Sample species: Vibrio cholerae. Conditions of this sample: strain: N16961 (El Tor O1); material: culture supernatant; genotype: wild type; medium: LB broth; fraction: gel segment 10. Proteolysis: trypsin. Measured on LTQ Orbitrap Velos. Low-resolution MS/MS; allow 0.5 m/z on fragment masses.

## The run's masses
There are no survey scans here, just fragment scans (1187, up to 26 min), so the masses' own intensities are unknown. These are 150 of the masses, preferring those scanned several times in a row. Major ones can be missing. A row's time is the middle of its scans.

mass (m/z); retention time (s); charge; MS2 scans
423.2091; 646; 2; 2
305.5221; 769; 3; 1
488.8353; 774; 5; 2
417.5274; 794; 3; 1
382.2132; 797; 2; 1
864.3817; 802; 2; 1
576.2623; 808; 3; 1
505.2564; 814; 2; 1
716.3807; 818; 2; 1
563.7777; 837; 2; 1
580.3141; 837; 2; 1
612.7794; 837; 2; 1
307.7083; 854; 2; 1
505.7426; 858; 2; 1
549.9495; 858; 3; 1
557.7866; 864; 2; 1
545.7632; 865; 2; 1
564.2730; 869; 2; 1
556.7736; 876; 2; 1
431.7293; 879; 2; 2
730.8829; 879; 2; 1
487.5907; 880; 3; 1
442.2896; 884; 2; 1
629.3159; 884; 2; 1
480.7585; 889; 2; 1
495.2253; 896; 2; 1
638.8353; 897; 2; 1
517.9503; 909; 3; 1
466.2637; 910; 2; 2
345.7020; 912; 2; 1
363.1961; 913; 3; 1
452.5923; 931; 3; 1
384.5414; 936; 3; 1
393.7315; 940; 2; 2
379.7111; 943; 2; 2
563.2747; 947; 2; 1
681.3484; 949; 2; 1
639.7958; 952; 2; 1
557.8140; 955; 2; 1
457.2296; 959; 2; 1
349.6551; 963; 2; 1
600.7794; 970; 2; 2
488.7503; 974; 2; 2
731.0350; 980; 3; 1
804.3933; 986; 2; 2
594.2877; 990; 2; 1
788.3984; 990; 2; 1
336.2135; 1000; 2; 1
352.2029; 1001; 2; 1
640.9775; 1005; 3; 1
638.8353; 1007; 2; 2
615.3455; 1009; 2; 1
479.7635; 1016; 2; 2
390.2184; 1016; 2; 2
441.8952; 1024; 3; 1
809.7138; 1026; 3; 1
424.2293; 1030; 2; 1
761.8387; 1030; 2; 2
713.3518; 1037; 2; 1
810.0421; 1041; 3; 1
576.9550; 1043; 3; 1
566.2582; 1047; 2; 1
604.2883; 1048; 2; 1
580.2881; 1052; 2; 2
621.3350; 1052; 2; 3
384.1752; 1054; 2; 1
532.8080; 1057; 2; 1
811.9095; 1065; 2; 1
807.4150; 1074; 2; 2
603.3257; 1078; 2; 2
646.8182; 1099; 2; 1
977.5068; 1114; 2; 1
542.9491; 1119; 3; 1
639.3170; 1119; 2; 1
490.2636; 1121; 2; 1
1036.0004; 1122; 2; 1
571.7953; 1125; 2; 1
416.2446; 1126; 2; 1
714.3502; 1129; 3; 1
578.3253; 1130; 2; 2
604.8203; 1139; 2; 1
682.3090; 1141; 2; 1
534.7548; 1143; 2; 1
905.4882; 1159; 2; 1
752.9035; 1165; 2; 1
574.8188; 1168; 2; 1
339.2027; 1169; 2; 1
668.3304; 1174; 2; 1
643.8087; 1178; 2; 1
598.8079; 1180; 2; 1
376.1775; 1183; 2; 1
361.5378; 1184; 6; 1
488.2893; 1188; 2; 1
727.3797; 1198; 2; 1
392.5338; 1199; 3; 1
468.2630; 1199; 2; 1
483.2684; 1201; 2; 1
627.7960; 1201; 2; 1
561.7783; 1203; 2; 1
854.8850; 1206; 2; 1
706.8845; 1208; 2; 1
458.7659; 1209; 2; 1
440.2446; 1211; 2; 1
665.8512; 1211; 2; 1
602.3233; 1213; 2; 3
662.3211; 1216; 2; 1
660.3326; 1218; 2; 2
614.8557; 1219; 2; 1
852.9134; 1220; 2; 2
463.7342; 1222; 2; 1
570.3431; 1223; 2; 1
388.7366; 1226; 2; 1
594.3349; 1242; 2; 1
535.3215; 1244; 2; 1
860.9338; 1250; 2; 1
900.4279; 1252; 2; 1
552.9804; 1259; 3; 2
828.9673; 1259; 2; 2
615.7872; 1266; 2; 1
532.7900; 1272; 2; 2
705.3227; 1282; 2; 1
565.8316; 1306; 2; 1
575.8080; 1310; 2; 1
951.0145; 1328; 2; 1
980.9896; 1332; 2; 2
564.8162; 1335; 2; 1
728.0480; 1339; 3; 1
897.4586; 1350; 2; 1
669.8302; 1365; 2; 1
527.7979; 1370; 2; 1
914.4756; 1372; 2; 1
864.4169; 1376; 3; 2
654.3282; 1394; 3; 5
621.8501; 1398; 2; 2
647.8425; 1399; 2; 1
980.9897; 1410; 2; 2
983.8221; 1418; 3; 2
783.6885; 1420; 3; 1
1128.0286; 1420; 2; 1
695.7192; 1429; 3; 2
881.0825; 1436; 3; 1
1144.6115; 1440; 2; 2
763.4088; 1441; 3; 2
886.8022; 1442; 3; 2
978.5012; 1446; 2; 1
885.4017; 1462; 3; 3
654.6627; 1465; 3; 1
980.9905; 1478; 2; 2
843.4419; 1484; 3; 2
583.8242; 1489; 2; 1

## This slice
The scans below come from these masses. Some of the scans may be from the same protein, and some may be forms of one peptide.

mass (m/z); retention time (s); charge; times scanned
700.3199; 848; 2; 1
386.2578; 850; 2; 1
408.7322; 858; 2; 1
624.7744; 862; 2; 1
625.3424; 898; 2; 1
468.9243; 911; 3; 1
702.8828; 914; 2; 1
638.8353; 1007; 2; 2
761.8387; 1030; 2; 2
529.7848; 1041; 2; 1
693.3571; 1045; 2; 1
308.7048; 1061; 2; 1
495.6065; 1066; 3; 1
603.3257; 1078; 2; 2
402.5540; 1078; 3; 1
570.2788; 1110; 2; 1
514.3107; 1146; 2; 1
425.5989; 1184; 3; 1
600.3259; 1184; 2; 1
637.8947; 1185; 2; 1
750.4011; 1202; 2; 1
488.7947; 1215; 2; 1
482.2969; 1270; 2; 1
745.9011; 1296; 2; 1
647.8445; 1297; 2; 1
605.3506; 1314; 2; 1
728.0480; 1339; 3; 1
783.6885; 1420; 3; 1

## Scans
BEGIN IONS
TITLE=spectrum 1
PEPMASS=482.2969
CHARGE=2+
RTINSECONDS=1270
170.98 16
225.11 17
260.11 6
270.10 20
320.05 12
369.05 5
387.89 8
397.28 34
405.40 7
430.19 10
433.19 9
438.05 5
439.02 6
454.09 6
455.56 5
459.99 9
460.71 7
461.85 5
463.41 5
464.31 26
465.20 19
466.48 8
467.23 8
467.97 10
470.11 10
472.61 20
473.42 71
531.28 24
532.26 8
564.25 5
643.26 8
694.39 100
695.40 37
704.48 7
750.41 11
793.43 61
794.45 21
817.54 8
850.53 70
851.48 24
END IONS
Top candidate: IGVYTGLLK
ID confidence: firm
Fragment ions:
  260.11 y2 +LK
  430.19 y4 +GL
  531.28 y5 +T
  694.39 y6 +Y
  793.43 y7 +V
  397.28 y7++
  850.53 y8 +G
  170.98 b2 +IG
  270.10 b3 +V
  433.19 b4 +Y
  704.48 b7 +TGL
  817.54 b8 +L
  473.42 precursor-H2O++
  532.26 y5 isotope
  695.40 y6 isotope
  794.45 y7 isotope
  851.48 y8 isotope

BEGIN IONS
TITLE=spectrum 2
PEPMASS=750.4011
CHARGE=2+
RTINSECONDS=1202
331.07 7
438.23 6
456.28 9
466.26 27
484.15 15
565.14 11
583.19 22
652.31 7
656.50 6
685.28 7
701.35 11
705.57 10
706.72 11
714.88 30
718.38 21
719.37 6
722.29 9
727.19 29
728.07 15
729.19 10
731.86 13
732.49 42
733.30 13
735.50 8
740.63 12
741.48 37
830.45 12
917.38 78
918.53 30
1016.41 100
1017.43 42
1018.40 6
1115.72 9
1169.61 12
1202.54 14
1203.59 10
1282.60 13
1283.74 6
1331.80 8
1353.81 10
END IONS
Top candidate: APESVVSEQELIAK
ID confidence: firm
Fragment ions:
  331.07 y3 +IAK
  701.35 y6 +QEL
  830.45 y7 +E
  917.38 y8 +S
  1016.41 y9 +V
  1115.72 y10 +V
  1202.54 y11 +S
  1331.80 y12 +E
  714.88 y13++ +P
  484.15 b5
  583.19 b6 +V
  1169.61 b11
  1282.60 b12 +I
  466.26 b5-H2O
  565.14 b6-H2O
  652.31 b7-H2O
  741.48 precursor-H2O++
  918.53 y8 isotope
  1017.43 y9 isotope
  1203.59 y11 isotope
  1283.74 b12 isotope

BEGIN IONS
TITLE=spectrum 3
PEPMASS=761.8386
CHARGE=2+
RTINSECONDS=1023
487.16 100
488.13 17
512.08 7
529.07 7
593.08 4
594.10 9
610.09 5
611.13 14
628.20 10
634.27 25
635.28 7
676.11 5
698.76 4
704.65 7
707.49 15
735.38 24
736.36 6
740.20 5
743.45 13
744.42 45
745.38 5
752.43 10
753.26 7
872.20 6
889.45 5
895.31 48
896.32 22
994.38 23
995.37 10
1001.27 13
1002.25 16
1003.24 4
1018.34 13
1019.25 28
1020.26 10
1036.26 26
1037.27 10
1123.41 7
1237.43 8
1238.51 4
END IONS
Top candidate: NGNNEVC(+57.02)TFPNTR
ID confidence: firm
Fragment ions:
  487.16 y4
  634.27 y5 +F
  735.38 y6 +T
  895.31 y7 +C(+57.02)
  994.38 y8 +V
  1123.41 y9 +E
  1237.43 y10 +N
  676.11 y11++ +N
  704.65 y12++ +G
  529.07 b5
  628.20 b6 +V
  889.45 b8 +C(+57.02)T
  1036.26 b9 +F
  512.08 b5-NH3
  611.13 b6-NH3
  872.20 b8-NH3
  1018.34 b9-H2O
  1019.25 b9-NH3
  488.13 y4 isotope
  635.28 y5 isotope
  736.36 y6 isotope
  896.32 y7 isotope
  995.37 y8 isotope
  1020.26 b9-NH3 isotope
  1037.27 b9 isotope
  1238.51 y10 isotope

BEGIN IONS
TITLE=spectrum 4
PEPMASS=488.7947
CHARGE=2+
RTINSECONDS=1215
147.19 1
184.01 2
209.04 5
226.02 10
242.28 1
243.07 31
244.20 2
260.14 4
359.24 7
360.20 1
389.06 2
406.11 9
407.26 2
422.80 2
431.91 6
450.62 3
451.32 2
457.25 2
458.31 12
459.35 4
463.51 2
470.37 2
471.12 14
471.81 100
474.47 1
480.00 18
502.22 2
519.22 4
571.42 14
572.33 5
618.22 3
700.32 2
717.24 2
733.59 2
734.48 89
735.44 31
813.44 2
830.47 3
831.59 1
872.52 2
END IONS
Top candidate: NQYIVVLK
ID confidence: firm
Fragment ions:
  260.14 y2 +LK
  359.24 y3 +V
  458.31 y4 +V
  571.42 y5 +I
  734.48 y6 +Y
  431.91 y7++ +Q
  243.07 b2 +NQ
  406.11 b3 +Y
  519.22 b4 +I
  618.22 b5 +V
  717.24 b6 +V
  830.47 b7 +L
  226.02 b2-NH3
  389.06 b3-NH3
  502.22 b4-NH3
  700.32 b6-NH3
  813.44 b7-NH3
  480.00 precursor-H2O++
  360.20 y3 isotope
  407.26 b3 isotope
  459.35 y4 isotope
  572.33 y5 isotope
  735.44 y6 isotope
  831.59 b7 isotope

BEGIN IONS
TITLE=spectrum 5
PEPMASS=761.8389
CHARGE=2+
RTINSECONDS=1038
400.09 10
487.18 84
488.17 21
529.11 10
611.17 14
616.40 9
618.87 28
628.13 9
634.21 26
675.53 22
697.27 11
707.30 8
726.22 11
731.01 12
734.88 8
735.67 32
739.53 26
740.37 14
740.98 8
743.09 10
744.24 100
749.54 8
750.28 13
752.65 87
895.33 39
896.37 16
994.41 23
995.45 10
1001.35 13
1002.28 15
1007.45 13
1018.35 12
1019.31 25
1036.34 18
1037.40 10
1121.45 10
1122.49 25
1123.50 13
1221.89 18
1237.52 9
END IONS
The same precursor as scan 3 and at about the same time. Shared peaks include that scan's b6, b9, y4, y5, y7, y8, y9 and y10.
Top candidate: NGNNEVC(+57.02)TFPNTR
ID confidence: firm
Fragment ions:
  487.18 y4
  634.21 y5 +F
  895.33 y7 +C(+57.02)T
  994.41 y8 +V
  1123.50 y9 +E
  1237.52 y10 +N
  400.09 b4
  529.11 b5 +E
  628.13 b6 +V
  1036.34 b9 +C(+57.02)TF
  611.17 b6-NH3
  1018.35 b9-H2O
  1019.31 b9-NH3
  752.65 precursor-H2O++
  488.17 y4 isotope
  896.37 y7 isotope
  995.45 y8 isotope
  1037.40 b9 isotope

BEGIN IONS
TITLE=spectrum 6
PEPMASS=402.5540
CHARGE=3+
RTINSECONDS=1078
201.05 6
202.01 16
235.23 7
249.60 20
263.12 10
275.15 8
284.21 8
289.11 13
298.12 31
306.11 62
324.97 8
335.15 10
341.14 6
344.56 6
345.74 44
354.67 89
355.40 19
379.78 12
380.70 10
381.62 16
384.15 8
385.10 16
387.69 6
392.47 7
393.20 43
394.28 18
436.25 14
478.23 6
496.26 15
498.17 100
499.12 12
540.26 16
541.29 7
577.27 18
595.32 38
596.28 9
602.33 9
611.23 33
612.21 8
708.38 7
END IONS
Top candidate: ERPIVLYC(+57.02)R
ID confidence: firm
Fragment ions:
  335.15 y2 +C(+57.02)R
  498.17 y3 +Y
  249.60 y3++
  611.23 y4 +L
  306.11 y4++
  496.26 b4
  595.32 b5 +V
  298.12 b5++
  708.38 b6 +L
  354.67 b6++
  436.25 b7++ +Y
  478.23 b4-H2O
  577.27 b5-H2O
  289.11 b5-H2O++
  345.74 b6-H2O++
  499.12 y3 isotope
  596.28 b5 isotope
  612.21 y4 isotope

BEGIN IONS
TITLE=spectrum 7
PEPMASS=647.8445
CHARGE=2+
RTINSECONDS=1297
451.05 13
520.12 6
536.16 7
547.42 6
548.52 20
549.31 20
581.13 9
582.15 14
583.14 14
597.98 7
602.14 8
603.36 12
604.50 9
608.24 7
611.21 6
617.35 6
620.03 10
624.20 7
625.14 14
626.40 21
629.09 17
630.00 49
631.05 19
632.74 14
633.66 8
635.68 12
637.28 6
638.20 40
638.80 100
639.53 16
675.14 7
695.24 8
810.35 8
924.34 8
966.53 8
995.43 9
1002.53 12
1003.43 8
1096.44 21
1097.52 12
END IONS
Top candidate: VVTADNLMYLR
ID confidence: firm
Fragment ions:
  451.05 y3 +YLR
  924.34 y7
  995.43 y8 +A
  1096.44 y9 +T
  583.14 b6-NH3
  582.15 y4 or b6-H2O
  638.80 precursor-H2O++
  1097.52 y9 isotope

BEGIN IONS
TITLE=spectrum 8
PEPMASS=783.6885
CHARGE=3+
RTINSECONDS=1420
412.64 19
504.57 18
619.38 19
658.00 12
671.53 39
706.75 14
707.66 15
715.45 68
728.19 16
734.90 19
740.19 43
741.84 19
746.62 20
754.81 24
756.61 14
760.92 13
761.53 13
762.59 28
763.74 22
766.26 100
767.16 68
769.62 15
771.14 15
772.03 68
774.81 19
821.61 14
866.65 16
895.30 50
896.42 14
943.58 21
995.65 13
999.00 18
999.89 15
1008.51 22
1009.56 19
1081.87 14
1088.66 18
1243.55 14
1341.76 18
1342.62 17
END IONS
Top candidate: STFEDLDYAEAVIEFNENSR
ID confidence: good
Fragment ions:
  619.38 y5
  766.26 y6 +F
  895.30 y7 +E
  1008.51 y8 +I
  1341.76 b12
  671.53 b12++
  728.19 b13++ +I
  762.59 y13-H2O++
  896.42 y7 isotope
  1342.62 b12 isotope

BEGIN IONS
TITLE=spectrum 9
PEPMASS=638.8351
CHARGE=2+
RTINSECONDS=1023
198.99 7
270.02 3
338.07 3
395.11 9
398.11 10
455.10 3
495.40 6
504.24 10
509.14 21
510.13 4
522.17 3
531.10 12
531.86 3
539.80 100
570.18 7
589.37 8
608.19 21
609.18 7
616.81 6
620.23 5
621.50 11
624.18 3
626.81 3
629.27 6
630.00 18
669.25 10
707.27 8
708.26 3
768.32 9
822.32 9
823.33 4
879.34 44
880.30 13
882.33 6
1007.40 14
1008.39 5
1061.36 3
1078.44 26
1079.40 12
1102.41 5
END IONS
Top candidate: VVAQGDVVNGYR
ID confidence: firm
Fragment ions:
  338.07 y2 +YR
  395.11 y3 +G
  509.14 y4 +N
  608.19 y5 +V
  707.27 y6 +V
  822.32 y7 +D
  879.34 y8 +G
  1007.40 y9 +Q
  504.24 y9++
  1078.44 y10 +A
  539.80 y10++
  589.37 y11++ +V
  198.99 b2 +VV
  270.02 b3 +A
  398.11 b4 +Q
  455.10 b5 +G
  570.18 b6 +D
  669.25 b7 +V
  768.32 b8 +V
  882.33 b9 +N
  1102.41 b11 +GY
  1061.36 y10-NH3
  630.00 precursor-H2O++
  510.13 y4 isotope
  609.18 y5 isotope
  708.26 y6 isotope
  823.33 y7 isotope
  880.30 y8 isotope
  1008.39 y9 isotope
  1079.40 y10 isotope

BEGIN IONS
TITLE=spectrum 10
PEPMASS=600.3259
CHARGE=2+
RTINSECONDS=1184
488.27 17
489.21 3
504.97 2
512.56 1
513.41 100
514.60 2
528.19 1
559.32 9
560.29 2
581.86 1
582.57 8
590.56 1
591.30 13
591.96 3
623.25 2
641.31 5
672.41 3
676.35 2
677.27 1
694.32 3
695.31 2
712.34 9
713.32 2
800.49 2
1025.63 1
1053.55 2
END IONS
Top candidate: SSPQQLAPLMK
ID confidence: firm
Fragment ions:
  488.27 y4
  559.32 y5 +A
  672.41 y6 +L
  800.49 y7 +Q
  513.41 y9++ +PQ
  528.19 b5
  641.31 b6 +L
  712.34 b7 +A
  1053.55 b10 +PLM
  694.32 b7-H2O
  591.30 precursor-H2O++
  489.21 y4 isotope
  560.29 y5 isotope
  713.32 b7 isotope

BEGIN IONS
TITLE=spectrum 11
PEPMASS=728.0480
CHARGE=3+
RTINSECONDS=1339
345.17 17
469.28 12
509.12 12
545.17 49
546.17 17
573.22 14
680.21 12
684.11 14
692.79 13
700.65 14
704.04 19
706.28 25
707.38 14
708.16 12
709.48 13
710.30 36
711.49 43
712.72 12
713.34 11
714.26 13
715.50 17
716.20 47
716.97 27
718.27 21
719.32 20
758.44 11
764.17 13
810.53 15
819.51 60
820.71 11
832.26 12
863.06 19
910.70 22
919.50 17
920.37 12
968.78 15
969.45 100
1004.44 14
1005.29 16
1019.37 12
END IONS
Top candidate: HFITLYGTTEFNNVSLVAR
ID confidence: firm
Fragment ions:
  345.17 y3 +VAR
  545.17 y5 +SL
  758.44 y7 +NV
  1019.37 y9 +FN
  832.26 b7
  713.34 b12++
  819.51 b14++ +NV
  863.06 b15++ +S
  919.50 b16++ +L
  969.45 b17++ +V
  1004.44 b18++ +A
  810.53 b14-H2O++
  910.70 b16-H2O++
  546.17 y5 isotope

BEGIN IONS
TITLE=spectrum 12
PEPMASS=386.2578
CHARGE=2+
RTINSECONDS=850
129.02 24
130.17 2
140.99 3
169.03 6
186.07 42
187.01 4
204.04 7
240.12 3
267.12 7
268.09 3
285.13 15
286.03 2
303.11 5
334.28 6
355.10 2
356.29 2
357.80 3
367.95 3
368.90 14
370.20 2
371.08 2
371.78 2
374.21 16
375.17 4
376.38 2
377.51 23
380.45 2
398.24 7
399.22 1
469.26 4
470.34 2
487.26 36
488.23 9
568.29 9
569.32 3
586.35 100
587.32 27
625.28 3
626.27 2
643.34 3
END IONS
Top candidate: GKVLAVGK
ID confidence: firm
Fragment ions:
  204.04 y2 +GK
  303.11 y3 +V
  374.21 y4 +A
  487.26 y5 +L
  586.35 y6 +V
  357.80 y7++ +K
  186.07 b2 +GK
  285.13 b3 +V
  398.24 b4 +L
  469.26 b5 +A
  568.29 b6 +V
  625.28 b7 +G
  129.02 y1-H2O
  169.03 b2-NH3
  267.12 b3-H2O
  370.20 a4
  377.51 precursor-H2O++
  375.17 y4 isotope
  399.22 b4 isotope
  488.23 y5 isotope
  587.32 y6 isotope
  626.27 b7 isotope

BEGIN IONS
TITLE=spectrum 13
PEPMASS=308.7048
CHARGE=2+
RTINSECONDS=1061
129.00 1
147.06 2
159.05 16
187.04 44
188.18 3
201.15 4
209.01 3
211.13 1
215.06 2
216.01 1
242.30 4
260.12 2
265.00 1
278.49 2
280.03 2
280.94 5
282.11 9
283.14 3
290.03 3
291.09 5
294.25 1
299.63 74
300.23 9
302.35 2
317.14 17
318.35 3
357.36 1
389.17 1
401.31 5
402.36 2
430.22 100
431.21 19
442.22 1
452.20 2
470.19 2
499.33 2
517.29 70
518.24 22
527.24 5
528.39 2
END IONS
Top candidate: no reliable match

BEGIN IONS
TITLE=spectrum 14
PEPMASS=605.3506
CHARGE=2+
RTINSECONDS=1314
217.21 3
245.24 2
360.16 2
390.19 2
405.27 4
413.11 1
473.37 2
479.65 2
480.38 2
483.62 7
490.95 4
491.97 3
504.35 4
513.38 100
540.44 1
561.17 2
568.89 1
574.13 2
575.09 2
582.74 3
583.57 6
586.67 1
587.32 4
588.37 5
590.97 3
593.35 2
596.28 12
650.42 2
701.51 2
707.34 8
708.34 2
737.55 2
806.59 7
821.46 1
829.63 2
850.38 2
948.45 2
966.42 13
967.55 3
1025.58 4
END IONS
Top candidate: ALPVQDILNAR
ID confidence: firm
Fragment ions:
  360.16 y3 +NAR
  829.63 y7
  1025.58 y9 +PV
  513.38 y9++
  596.28 precursor-H2O++

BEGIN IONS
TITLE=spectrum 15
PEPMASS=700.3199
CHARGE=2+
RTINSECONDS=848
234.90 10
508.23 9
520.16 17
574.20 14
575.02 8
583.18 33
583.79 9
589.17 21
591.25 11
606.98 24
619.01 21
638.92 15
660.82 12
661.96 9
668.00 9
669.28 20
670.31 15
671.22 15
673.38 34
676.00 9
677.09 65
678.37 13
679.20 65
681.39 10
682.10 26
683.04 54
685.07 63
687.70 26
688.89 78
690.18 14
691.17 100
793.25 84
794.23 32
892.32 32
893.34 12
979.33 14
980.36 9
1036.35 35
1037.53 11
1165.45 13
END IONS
Top candidate: YAEGSVSDASNTAK
ID confidence: firm
Fragment ions:
  520.16 y5
  591.25 y6 +A
  793.25 y8 +SD
  892.32 y9 +V
  979.33 y10 +S
  1036.35 y11 +G
  1165.45 y12 +E
  583.18 y12++
  619.01 y13++ +A
  234.90 b2 +YA
  508.23 b5 +EGS
  589.17 b6-H2O
  574.20 y6-NH3 or y12-H2O++
  691.17 precursor-H2O++
  794.23 y8 isotope
  893.34 y9 isotope
  980.36 y10 isotope
  1037.53 y11 isotope

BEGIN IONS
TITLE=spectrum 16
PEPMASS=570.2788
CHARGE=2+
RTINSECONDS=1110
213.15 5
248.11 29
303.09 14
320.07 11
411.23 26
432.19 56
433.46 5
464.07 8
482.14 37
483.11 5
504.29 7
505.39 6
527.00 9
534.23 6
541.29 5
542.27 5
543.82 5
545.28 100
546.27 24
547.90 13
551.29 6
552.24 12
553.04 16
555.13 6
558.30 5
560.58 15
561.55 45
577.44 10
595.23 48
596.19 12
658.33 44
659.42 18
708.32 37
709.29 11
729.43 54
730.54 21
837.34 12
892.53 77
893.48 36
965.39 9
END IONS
Top candidate: SC(+57.02)YAIIEQR
ID confidence: firm
Fragment ions:
  303.09 y2 +QR
  432.19 y3 +E
  545.28 y4 +I
  658.33 y5 +I
  729.43 y6 +A
  892.53 y7 +Y
  527.00 y8++ +C(+57.02)
  248.11 b2 +SC(+57.02)
  411.23 b3 +Y
  482.14 b4 +A
  595.23 b5 +I
  708.32 b6 +I
  837.34 b7 +E
  965.39 b8 +Q
  464.07 b4-H2O
  561.55 precursor-H2O++
  483.11 b4 isotope
  546.27 y4 isotope
  596.19 b5 isotope
  659.42 y5 isotope
  709.29 b6 isotope
  730.54 y6 isotope
  893.48 y7 isotope

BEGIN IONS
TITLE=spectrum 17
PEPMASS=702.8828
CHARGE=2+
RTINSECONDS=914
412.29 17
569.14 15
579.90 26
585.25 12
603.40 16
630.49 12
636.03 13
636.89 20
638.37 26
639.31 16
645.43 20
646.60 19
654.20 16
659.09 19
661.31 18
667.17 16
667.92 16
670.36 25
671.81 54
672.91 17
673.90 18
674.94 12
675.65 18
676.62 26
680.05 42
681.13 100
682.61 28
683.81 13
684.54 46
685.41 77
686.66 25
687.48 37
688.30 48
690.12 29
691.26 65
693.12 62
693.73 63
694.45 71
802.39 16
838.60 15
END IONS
Top candidate: VFNNQAQLASGKK
ID confidence: good
Fragment ions:
  579.90 y11++
  585.25 b5-H2O
  603.40 y6 or b5
  802.39 b7 or y8
  693.73 precursor-H2O++

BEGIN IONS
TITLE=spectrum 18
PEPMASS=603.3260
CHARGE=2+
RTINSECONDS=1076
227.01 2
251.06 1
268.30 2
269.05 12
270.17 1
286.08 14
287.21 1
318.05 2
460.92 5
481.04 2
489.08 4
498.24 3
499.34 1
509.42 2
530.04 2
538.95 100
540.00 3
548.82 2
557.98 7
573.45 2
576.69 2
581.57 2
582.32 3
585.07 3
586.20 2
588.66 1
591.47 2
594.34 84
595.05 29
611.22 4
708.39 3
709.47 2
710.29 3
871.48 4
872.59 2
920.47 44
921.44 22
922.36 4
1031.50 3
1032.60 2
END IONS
The same neutral mass as scan 6, in a different charge state and at about the same time. The peaks in common include scan 6's b6, y3 and y4.
Top candidate: ERPIVLYC(+57.02)R
ID confidence: firm
Fragment ions:
  498.24 y3 +YC(+57.02)R
  611.22 y4 +L
  710.29 y5 +V
  920.47 y7 +PI
  460.92 y7++
  538.95 y8++ +R
  286.08 b2 +ER
  708.39 b6
  871.48 b7 +Y
  1031.50 b8 +C(+57.02)
  481.04 y3-NH3
  269.05 b2-NH3
  594.34 precursor-H2O++
  595.05 precursor-NH3++
  499.34 y3 isotope
  709.47 b6 isotope
  872.59 b7 isotope
  921.44 y7 isotope
  1032.60 b8 isotope

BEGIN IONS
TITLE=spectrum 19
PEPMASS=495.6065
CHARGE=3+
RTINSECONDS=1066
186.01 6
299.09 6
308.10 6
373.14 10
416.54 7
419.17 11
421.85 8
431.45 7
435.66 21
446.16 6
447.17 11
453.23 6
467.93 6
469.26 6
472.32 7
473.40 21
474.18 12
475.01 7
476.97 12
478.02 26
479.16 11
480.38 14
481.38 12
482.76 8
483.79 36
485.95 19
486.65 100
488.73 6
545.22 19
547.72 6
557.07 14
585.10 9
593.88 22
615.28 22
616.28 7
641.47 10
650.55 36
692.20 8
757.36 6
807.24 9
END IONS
Top candidate: GQISKGDAIELTPR
ID confidence: firm
Fragment ions:
  373.14 y3 +TPR
  615.28 y5 +EL
  308.10 y5++
  486.65 y9++
  593.88 y11++ +SK
  650.55 y12++ +I
  186.01 b2 +GQ
  299.09 b3 +I
  757.36 b8
  435.66 b9++ +I
  557.07 b11++ +EL
  469.26 y4-NH3
  641.47 y12-H2O++
  547.72 b11-H2O++
  616.28 y5 isotope

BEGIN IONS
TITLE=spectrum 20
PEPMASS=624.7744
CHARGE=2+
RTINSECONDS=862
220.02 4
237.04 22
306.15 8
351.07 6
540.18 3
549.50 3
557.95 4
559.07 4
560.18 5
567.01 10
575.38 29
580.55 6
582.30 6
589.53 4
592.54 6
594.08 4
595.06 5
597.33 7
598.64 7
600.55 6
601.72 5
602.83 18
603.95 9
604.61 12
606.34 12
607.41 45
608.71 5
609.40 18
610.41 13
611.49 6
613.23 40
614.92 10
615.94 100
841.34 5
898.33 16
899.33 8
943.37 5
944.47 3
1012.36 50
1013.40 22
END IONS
Top candidate: VHNGGGYEEMR
ID confidence: firm
Fragment ions:
  306.15 y2 +MR
  841.34 y7
  898.33 y8 +G
  1012.36 y9 +N
  575.38 y10++ +H
  237.04 b2 +VH
  351.07 b3 +N
  943.37 b9
  220.02 b2-NH3
  615.94 precursor-H2O++
  899.33 y8 isotope
  944.47 b9 isotope
  1013.40 y9 isotope

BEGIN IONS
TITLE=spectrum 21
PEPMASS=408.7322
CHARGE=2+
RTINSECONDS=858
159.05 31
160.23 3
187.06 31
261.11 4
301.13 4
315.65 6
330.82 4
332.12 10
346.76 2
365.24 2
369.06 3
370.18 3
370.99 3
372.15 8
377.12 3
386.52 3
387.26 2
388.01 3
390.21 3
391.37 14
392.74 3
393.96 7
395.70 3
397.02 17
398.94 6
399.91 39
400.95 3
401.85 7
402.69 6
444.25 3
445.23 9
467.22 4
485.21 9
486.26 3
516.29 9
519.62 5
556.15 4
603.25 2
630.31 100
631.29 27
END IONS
Top candidate: SVNALANK
ID confidence: firm
Fragment ions:
  261.11 y2 +NK
  332.12 y3 +A
  445.23 y4 +L
  516.29 y5 +A
  630.31 y6 +N
  315.65 y6++
  187.06 b2 +SV
  301.13 b3 +N
  372.15 b4 +A
  485.21 b5 +L
  467.22 b5-H2O
  159.05 a2
  399.91 precursor-H2O++
  486.26 b5 isotope
  631.29 y6 isotope

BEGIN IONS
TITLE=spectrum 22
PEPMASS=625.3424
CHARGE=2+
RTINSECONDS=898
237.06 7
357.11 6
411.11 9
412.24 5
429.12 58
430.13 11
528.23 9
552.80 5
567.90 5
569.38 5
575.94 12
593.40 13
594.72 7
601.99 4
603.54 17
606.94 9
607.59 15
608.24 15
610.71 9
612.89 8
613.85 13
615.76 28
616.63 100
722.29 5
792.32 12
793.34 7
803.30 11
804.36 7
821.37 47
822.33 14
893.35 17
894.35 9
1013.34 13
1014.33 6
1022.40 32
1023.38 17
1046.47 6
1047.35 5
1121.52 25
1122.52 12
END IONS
Top candidate: KVETYTVPQGK
ID confidence: firm
Fragment ions:
  429.12 y4
  528.23 y5 +V
  792.32 y7 +YT
  893.35 y8 +T
  1022.40 y9 +E
  1121.52 y10 +V
  357.11 b3 +KVE
  722.29 b6 +TYT
  821.37 b7 +V
  1046.47 b9 +PQ
  803.30 b7-H2O
  411.11 y4-H2O or b7++
  616.63 precursor-H2O++
  822.33 b7 isotope
  894.35 y8 isotope
  1023.38 y9 isotope
  1122.52 y10 isotope

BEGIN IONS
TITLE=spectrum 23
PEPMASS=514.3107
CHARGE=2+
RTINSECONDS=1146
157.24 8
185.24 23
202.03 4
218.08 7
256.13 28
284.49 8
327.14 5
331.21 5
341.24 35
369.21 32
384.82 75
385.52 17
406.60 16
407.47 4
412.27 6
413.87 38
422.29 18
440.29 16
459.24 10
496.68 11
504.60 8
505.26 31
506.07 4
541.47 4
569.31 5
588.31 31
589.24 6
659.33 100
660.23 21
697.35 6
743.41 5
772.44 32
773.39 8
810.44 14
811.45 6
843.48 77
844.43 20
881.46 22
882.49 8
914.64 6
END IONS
Top candidate: LAAIAEQIAK
ID confidence: firm
Fragment ions:
  218.08 y2 +AK
  331.21 y3 +I
  459.24 y4 +Q
  588.31 y5 +E
  659.33 y6 +A
  772.44 y7 +I
  843.48 y8 +A
  914.64 y9 +A
  185.24 b2 +LA
  256.13 b3 +A
  369.21 b4 +I
  440.29 b5 +A
  569.31 b6 +E
  697.35 b7 +Q
  810.44 b8 +I
  881.46 b9 +A
  157.24 a2
  341.24 a4
  412.27 a5
  422.29 b5-H2O or y8++
  505.26 precursor-H2O++
  589.24 y5 isotope
  660.23 y6 isotope
  773.39 y7 isotope
  811.45 b8 isotope
  844.43 y8 isotope
  882.49 b9 isotope

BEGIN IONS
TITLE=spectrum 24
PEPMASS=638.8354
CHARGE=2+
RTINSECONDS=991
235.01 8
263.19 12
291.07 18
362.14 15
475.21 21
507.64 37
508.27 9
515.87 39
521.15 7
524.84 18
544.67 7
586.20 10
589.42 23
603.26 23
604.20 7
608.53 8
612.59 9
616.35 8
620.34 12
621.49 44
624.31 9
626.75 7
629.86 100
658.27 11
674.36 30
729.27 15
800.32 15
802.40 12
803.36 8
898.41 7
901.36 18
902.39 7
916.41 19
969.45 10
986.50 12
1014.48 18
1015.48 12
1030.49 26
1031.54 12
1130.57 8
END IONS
Top candidate: VFNNQAQLASGK
ID confidence: firm
Fragment ions:
  291.07 y3 +SGK
  362.14 y4 +A
  674.36 y7 +AQL
  802.40 y8 +Q
  916.41 y9 +N
  1030.49 y10 +N
  515.87 y10++
  589.42 y11++ +F
  986.50 b9
  1130.57 b11 +SG
  586.20 b5-NH3
  969.45 b9-NH3
  475.21 b4 or y5
  603.26 b5 or y6
  629.86 precursor-H2O++
  1031.54 y10 isotope

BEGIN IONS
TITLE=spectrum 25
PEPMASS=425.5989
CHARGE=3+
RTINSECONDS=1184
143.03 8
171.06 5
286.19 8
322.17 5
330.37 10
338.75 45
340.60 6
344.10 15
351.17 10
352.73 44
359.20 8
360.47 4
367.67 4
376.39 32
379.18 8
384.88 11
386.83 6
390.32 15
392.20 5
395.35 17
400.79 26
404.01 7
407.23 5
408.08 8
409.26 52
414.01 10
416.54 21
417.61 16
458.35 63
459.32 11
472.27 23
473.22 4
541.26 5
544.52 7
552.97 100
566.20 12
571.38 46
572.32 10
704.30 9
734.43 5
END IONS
Against scan 4, the neutral mass is about 298.20 Da heavier. Recurring here: that scan's y3, y4, y5 and y6. Moved by the same mass: that scan's b2 to 541.26 (b5 here), b3 to 704.30 (b6 here).
Top candidate: GIKNQYIVVLK
ID confidence: firm
Fragment ions:
  359.20 y3 +VLK
  458.35 y4 +V
  571.38 y5 +I
  286.19 y5++
  734.43 y6 +Y
  367.67 y6++
  552.97 y9++ +KNQ
  171.06 b2 +GI
  541.26 b5 +KNQ
  704.30 b6 +Y
  352.73 b6++
  409.26 b7++ +I
  395.35 b4-H2O
  143.03 a2
  344.10 b6-NH3++ or b6-H2O++
  459.32 y4 isotope
  572.32 y5 isotope

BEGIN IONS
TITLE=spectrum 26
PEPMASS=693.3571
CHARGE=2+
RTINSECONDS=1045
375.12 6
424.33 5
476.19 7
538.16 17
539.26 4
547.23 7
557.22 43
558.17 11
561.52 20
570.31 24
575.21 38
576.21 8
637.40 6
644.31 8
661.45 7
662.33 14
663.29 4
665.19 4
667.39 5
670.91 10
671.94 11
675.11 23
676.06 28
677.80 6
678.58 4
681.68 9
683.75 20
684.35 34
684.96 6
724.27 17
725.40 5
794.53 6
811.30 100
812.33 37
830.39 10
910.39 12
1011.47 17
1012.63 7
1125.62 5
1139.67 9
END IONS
Top candidate: FVQTVSSVNYNK
ID confidence: firm
Fragment ions:
  424.33 y3 +YNK
  538.16 y4 +N
  637.40 y5 +V
  724.27 y6 +S
  811.30 y7 +S
  910.39 y8 +V
  1011.47 y9 +T
  1139.67 y10 +Q
  570.31 y10++
  375.12 b3 +FVQ
  476.19 b4 +T
  575.21 b5 +V
  662.33 b6 +S
  1125.62 b10
  557.22 b5-H2O
  644.31 b6-H2O
  830.39 b8-H2O
  547.23 a5
  684.35 precursor-H2O++
  539.26 y4 isotope
  576.21 b5 isotope
  663.29 b6 isotope
  725.40 y6 isotope
  812.33 y7 isotope
  1012.63 y9 isotope

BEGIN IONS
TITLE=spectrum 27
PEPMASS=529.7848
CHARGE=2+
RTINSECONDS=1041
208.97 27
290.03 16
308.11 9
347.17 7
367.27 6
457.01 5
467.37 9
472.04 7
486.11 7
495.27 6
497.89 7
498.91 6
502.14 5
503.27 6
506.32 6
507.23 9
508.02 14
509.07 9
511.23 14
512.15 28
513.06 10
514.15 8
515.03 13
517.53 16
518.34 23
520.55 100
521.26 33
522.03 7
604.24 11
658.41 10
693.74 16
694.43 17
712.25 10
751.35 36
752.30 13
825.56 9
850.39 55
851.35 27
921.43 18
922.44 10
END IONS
Top candidate: HAVFGAELSK
ID confidence: firm
Fragment ions:
  347.17 y3 +LSK
  604.24 y6 +GAE
  751.35 y7 +F
  850.39 y8 +V
  921.43 y9 +A
  208.97 b2 +HA
  308.11 b3 +V
  512.15 b5 +FG
  712.25 b7 +AE
  367.27 y7-H2O++
  290.03 b3-H2O
  520.55 precursor-H2O++
  513.06 b5 isotope
  752.30 y7 isotope
  851.35 y8 isotope
  922.44 y9 isotope

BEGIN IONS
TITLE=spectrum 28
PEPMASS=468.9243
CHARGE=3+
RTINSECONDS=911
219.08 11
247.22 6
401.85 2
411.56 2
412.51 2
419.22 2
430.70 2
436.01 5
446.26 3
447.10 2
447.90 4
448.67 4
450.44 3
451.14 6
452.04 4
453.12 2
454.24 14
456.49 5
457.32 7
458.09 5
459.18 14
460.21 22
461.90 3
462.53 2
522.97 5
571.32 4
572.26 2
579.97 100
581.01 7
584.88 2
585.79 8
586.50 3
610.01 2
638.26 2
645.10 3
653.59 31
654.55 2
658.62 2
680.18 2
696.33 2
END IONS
Relative to scan 24, the neutral mass is about 128.09 Da heavier. Moved by the same mass, divided by the ion's charge: scan 24's y3 to 419.22 (y4 here), y10++ to 579.97 (y11++ here), y11++ to 653.59 (y12++ here).
Top candidate: VFNNQAQLASGKK
ID confidence: good
Fragment ions:
  419.22 y4
  522.97 y10++
  579.97 y11++ +N
  653.59 y12++ +F
  247.22 b2 +VF
  219.08 a2

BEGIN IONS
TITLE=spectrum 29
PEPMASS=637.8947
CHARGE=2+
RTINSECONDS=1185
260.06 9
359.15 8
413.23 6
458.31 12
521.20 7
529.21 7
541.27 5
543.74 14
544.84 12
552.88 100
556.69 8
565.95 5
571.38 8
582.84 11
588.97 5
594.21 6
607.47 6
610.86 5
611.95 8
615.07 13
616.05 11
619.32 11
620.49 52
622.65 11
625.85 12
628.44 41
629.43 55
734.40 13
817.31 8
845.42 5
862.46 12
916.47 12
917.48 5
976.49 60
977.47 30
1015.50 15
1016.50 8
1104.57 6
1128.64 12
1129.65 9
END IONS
The same neutral mass as scan 25, at another charge and at about the same time. Recurring here: scan 25's b5, y3, y4, y5, y6 and y9++.
Top candidate: GIKNQYIVVLK
ID confidence: firm
Fragment ions:
  260.06 y2 +LK
  359.15 y3 +V
  458.31 y4 +V
  571.38 y5 +I
  734.40 y6 +Y
  862.46 y7 +Q
  976.49 y8 +N
  1104.57 y9 +K
  552.88 y9++
  413.23 b4
  541.27 b5 +Q
  817.31 b7 +YI
  916.47 b8 +V
  1015.50 b9 +V
  1128.64 b10 +L
  845.42 y7-NH3
  628.44 precursor-H2O++
  917.48 b8 isotope
  977.47 y8 isotope
  1016.50 b9 isotope
  1129.65 b10 isotope

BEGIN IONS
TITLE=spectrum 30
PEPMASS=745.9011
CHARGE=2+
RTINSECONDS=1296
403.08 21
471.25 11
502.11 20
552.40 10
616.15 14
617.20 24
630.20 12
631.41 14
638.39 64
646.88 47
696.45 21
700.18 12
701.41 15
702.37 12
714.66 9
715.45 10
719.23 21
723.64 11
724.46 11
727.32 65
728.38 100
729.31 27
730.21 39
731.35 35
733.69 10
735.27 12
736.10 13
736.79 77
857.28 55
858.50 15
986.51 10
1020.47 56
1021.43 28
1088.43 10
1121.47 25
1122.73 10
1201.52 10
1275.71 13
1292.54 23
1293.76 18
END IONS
Top candidate: VVGNTYINQVLDR
ID confidence: firm
Fragment ions:
  403.08 y3 +LDR
  502.11 y4 +V
  630.20 y5 +Q
  857.28 y7 +IN
  1020.47 y8 +Y
  1121.47 y9 +T
  1292.54 y11 +GN
  646.88 y11++
  696.45 y12++ +V
  471.25 b5
  1088.43 b10
  1201.52 b11 +L
  616.15 b6-H2O
  617.20 b6-NH3
  730.21 b7-NH3
  736.79 precursor-H2O++
  1021.43 y8 isotope

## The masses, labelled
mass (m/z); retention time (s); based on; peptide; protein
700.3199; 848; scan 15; YAEGSVSDASNTAK; Flagellar hook-associated protein FlgL (Q9KQ17)
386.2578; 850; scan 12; GKVLAVGK; groES1
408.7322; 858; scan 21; SVNALANK; S8 family peptidase (A0A0H4JPK8)
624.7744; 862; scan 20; VHNGGGYEEMR; Rhodanese-like domain-containing protein (A0A2V4NXU0)
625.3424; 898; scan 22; KVETYTVPQGK; Hemolysin (A0A2V4NGJ0)
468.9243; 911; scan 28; VFNNQAQLASGKK; Flagellar hook-associated protein FlgL (Q9KQ17)
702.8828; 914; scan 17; VFNNQAQLASGKK; Flagellar hook-associated protein FlgL (Q9KQ17)
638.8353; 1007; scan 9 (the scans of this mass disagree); VVAQGDVVNGYR; MSHA biogenesis protein MshK (A0ABD7SJI5)
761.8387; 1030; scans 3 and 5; NGNNEVC(+57.02)TFPNTR; S8 family peptidase (A0A0H4JPK8)
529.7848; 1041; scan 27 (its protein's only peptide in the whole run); HAVFGAELSK; Flagellar basal-body rod protein FlgC (Q9KQ08) (rests on one peptide)
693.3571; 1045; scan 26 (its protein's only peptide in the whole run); FVQTVSSVNYNK; chp (rests on one peptide)
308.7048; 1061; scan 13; unknown; -
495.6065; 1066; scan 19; GQISKGDAIELTPR; Flagellar hook-associated protein FlgL (Q9KQ17)
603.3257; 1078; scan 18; ERPIVLYC(+57.02)R; Rhodanese-like domain-containing protein (A0A2V4NXU0)
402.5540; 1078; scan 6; ERPIVLYC(+57.02)R; Rhodanese-like domain-containing protein (A0A2V4NXU0)
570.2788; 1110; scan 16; SC(+57.02)YAIIEQR; MSHA biogenesis protein MshK (A0ABD7SJI5)
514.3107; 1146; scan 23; LAAIAEQIAK; vicH
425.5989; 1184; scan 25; GIKNQYIVVLK; S8 family peptidase (A0A0H4JPK8)
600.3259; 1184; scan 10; SSPQQLAPLMK; S8 family peptidase (A0A0H4JPK8)
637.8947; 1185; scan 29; GIKNQYIVVLK; S8 family peptidase (A0A0H4JPK8)
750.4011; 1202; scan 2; APESVVSEQELIAK; Phosphate ABC transporter periplasmic protein (A0A655W013)
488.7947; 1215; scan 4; NQYIVVLK; S8 family peptidase (A0A0H4JPK8)
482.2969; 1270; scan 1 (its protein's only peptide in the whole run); IGVYTGLLK; M48 family metallopeptidase (A0A5C9QBU2) (rests on one peptide)
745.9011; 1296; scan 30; VVGNTYINQVLDR; Phosphate ABC transporter periplasmic protein (A0A655W013)
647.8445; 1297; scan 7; VVTADNLMYLR; Hemolysin (A0A2V4NGJ0)
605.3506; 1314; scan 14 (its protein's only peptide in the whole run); ALPVQDILNAR; fmt (rests on one peptide)
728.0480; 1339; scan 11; HFITLYGTTEFNNVSLVAR; S8 family peptidase (A0A0H4JPK8)
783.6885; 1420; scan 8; STFEDLDYAEAVIEFNENSR; Flagellar hook-associated protein FlgL (Q9KQ17)

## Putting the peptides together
- Scans 2 and 30: 2 peptides of Phosphate ABC transporter periplasmic protein (ERS013165_01515, A0A655W013). These scans cover residues 49-61 and 96-109 of its 136 residues.
- Scans 3, 4, 5, 10, 11, 21, 25 and 29: 6 peptides of S8 family peptidase (D6U24_16445, A0A0H4JPK8). These scans cover residues 32-42, 48-58, 78-85, 500-512 and 516-534 of its 535 residues.
- Scans 6, 18 and 20: 2 peptides of Rhodanese-like domain-containing protein (D6U24_11800, A0A2V4NXU0). These scans cover residues 80-88 and 108-118 of its 123 residues.
- Scans 7 and 22: 2 peptides of Hemolysin (D6U24_07885, A0A2V4NGJ0). These scans cover residues 837-847 and 926-936 of its 957 residues.
- Scans 8, 15, 17, 19, 24 and 28: 5 peptides of Flagellar hook-associated protein FlgL (VC_2190, Q9KQ17). These scans cover residues 25-37, 268-281, 296-309 and 357-376 of its 397 residues.
- Scans 9 and 16: 2 peptides of MSHA biogenesis protein MshK (FXF03_14480, A0ABD7SJI5). These scans cover residues 56-76 of its 105 residues.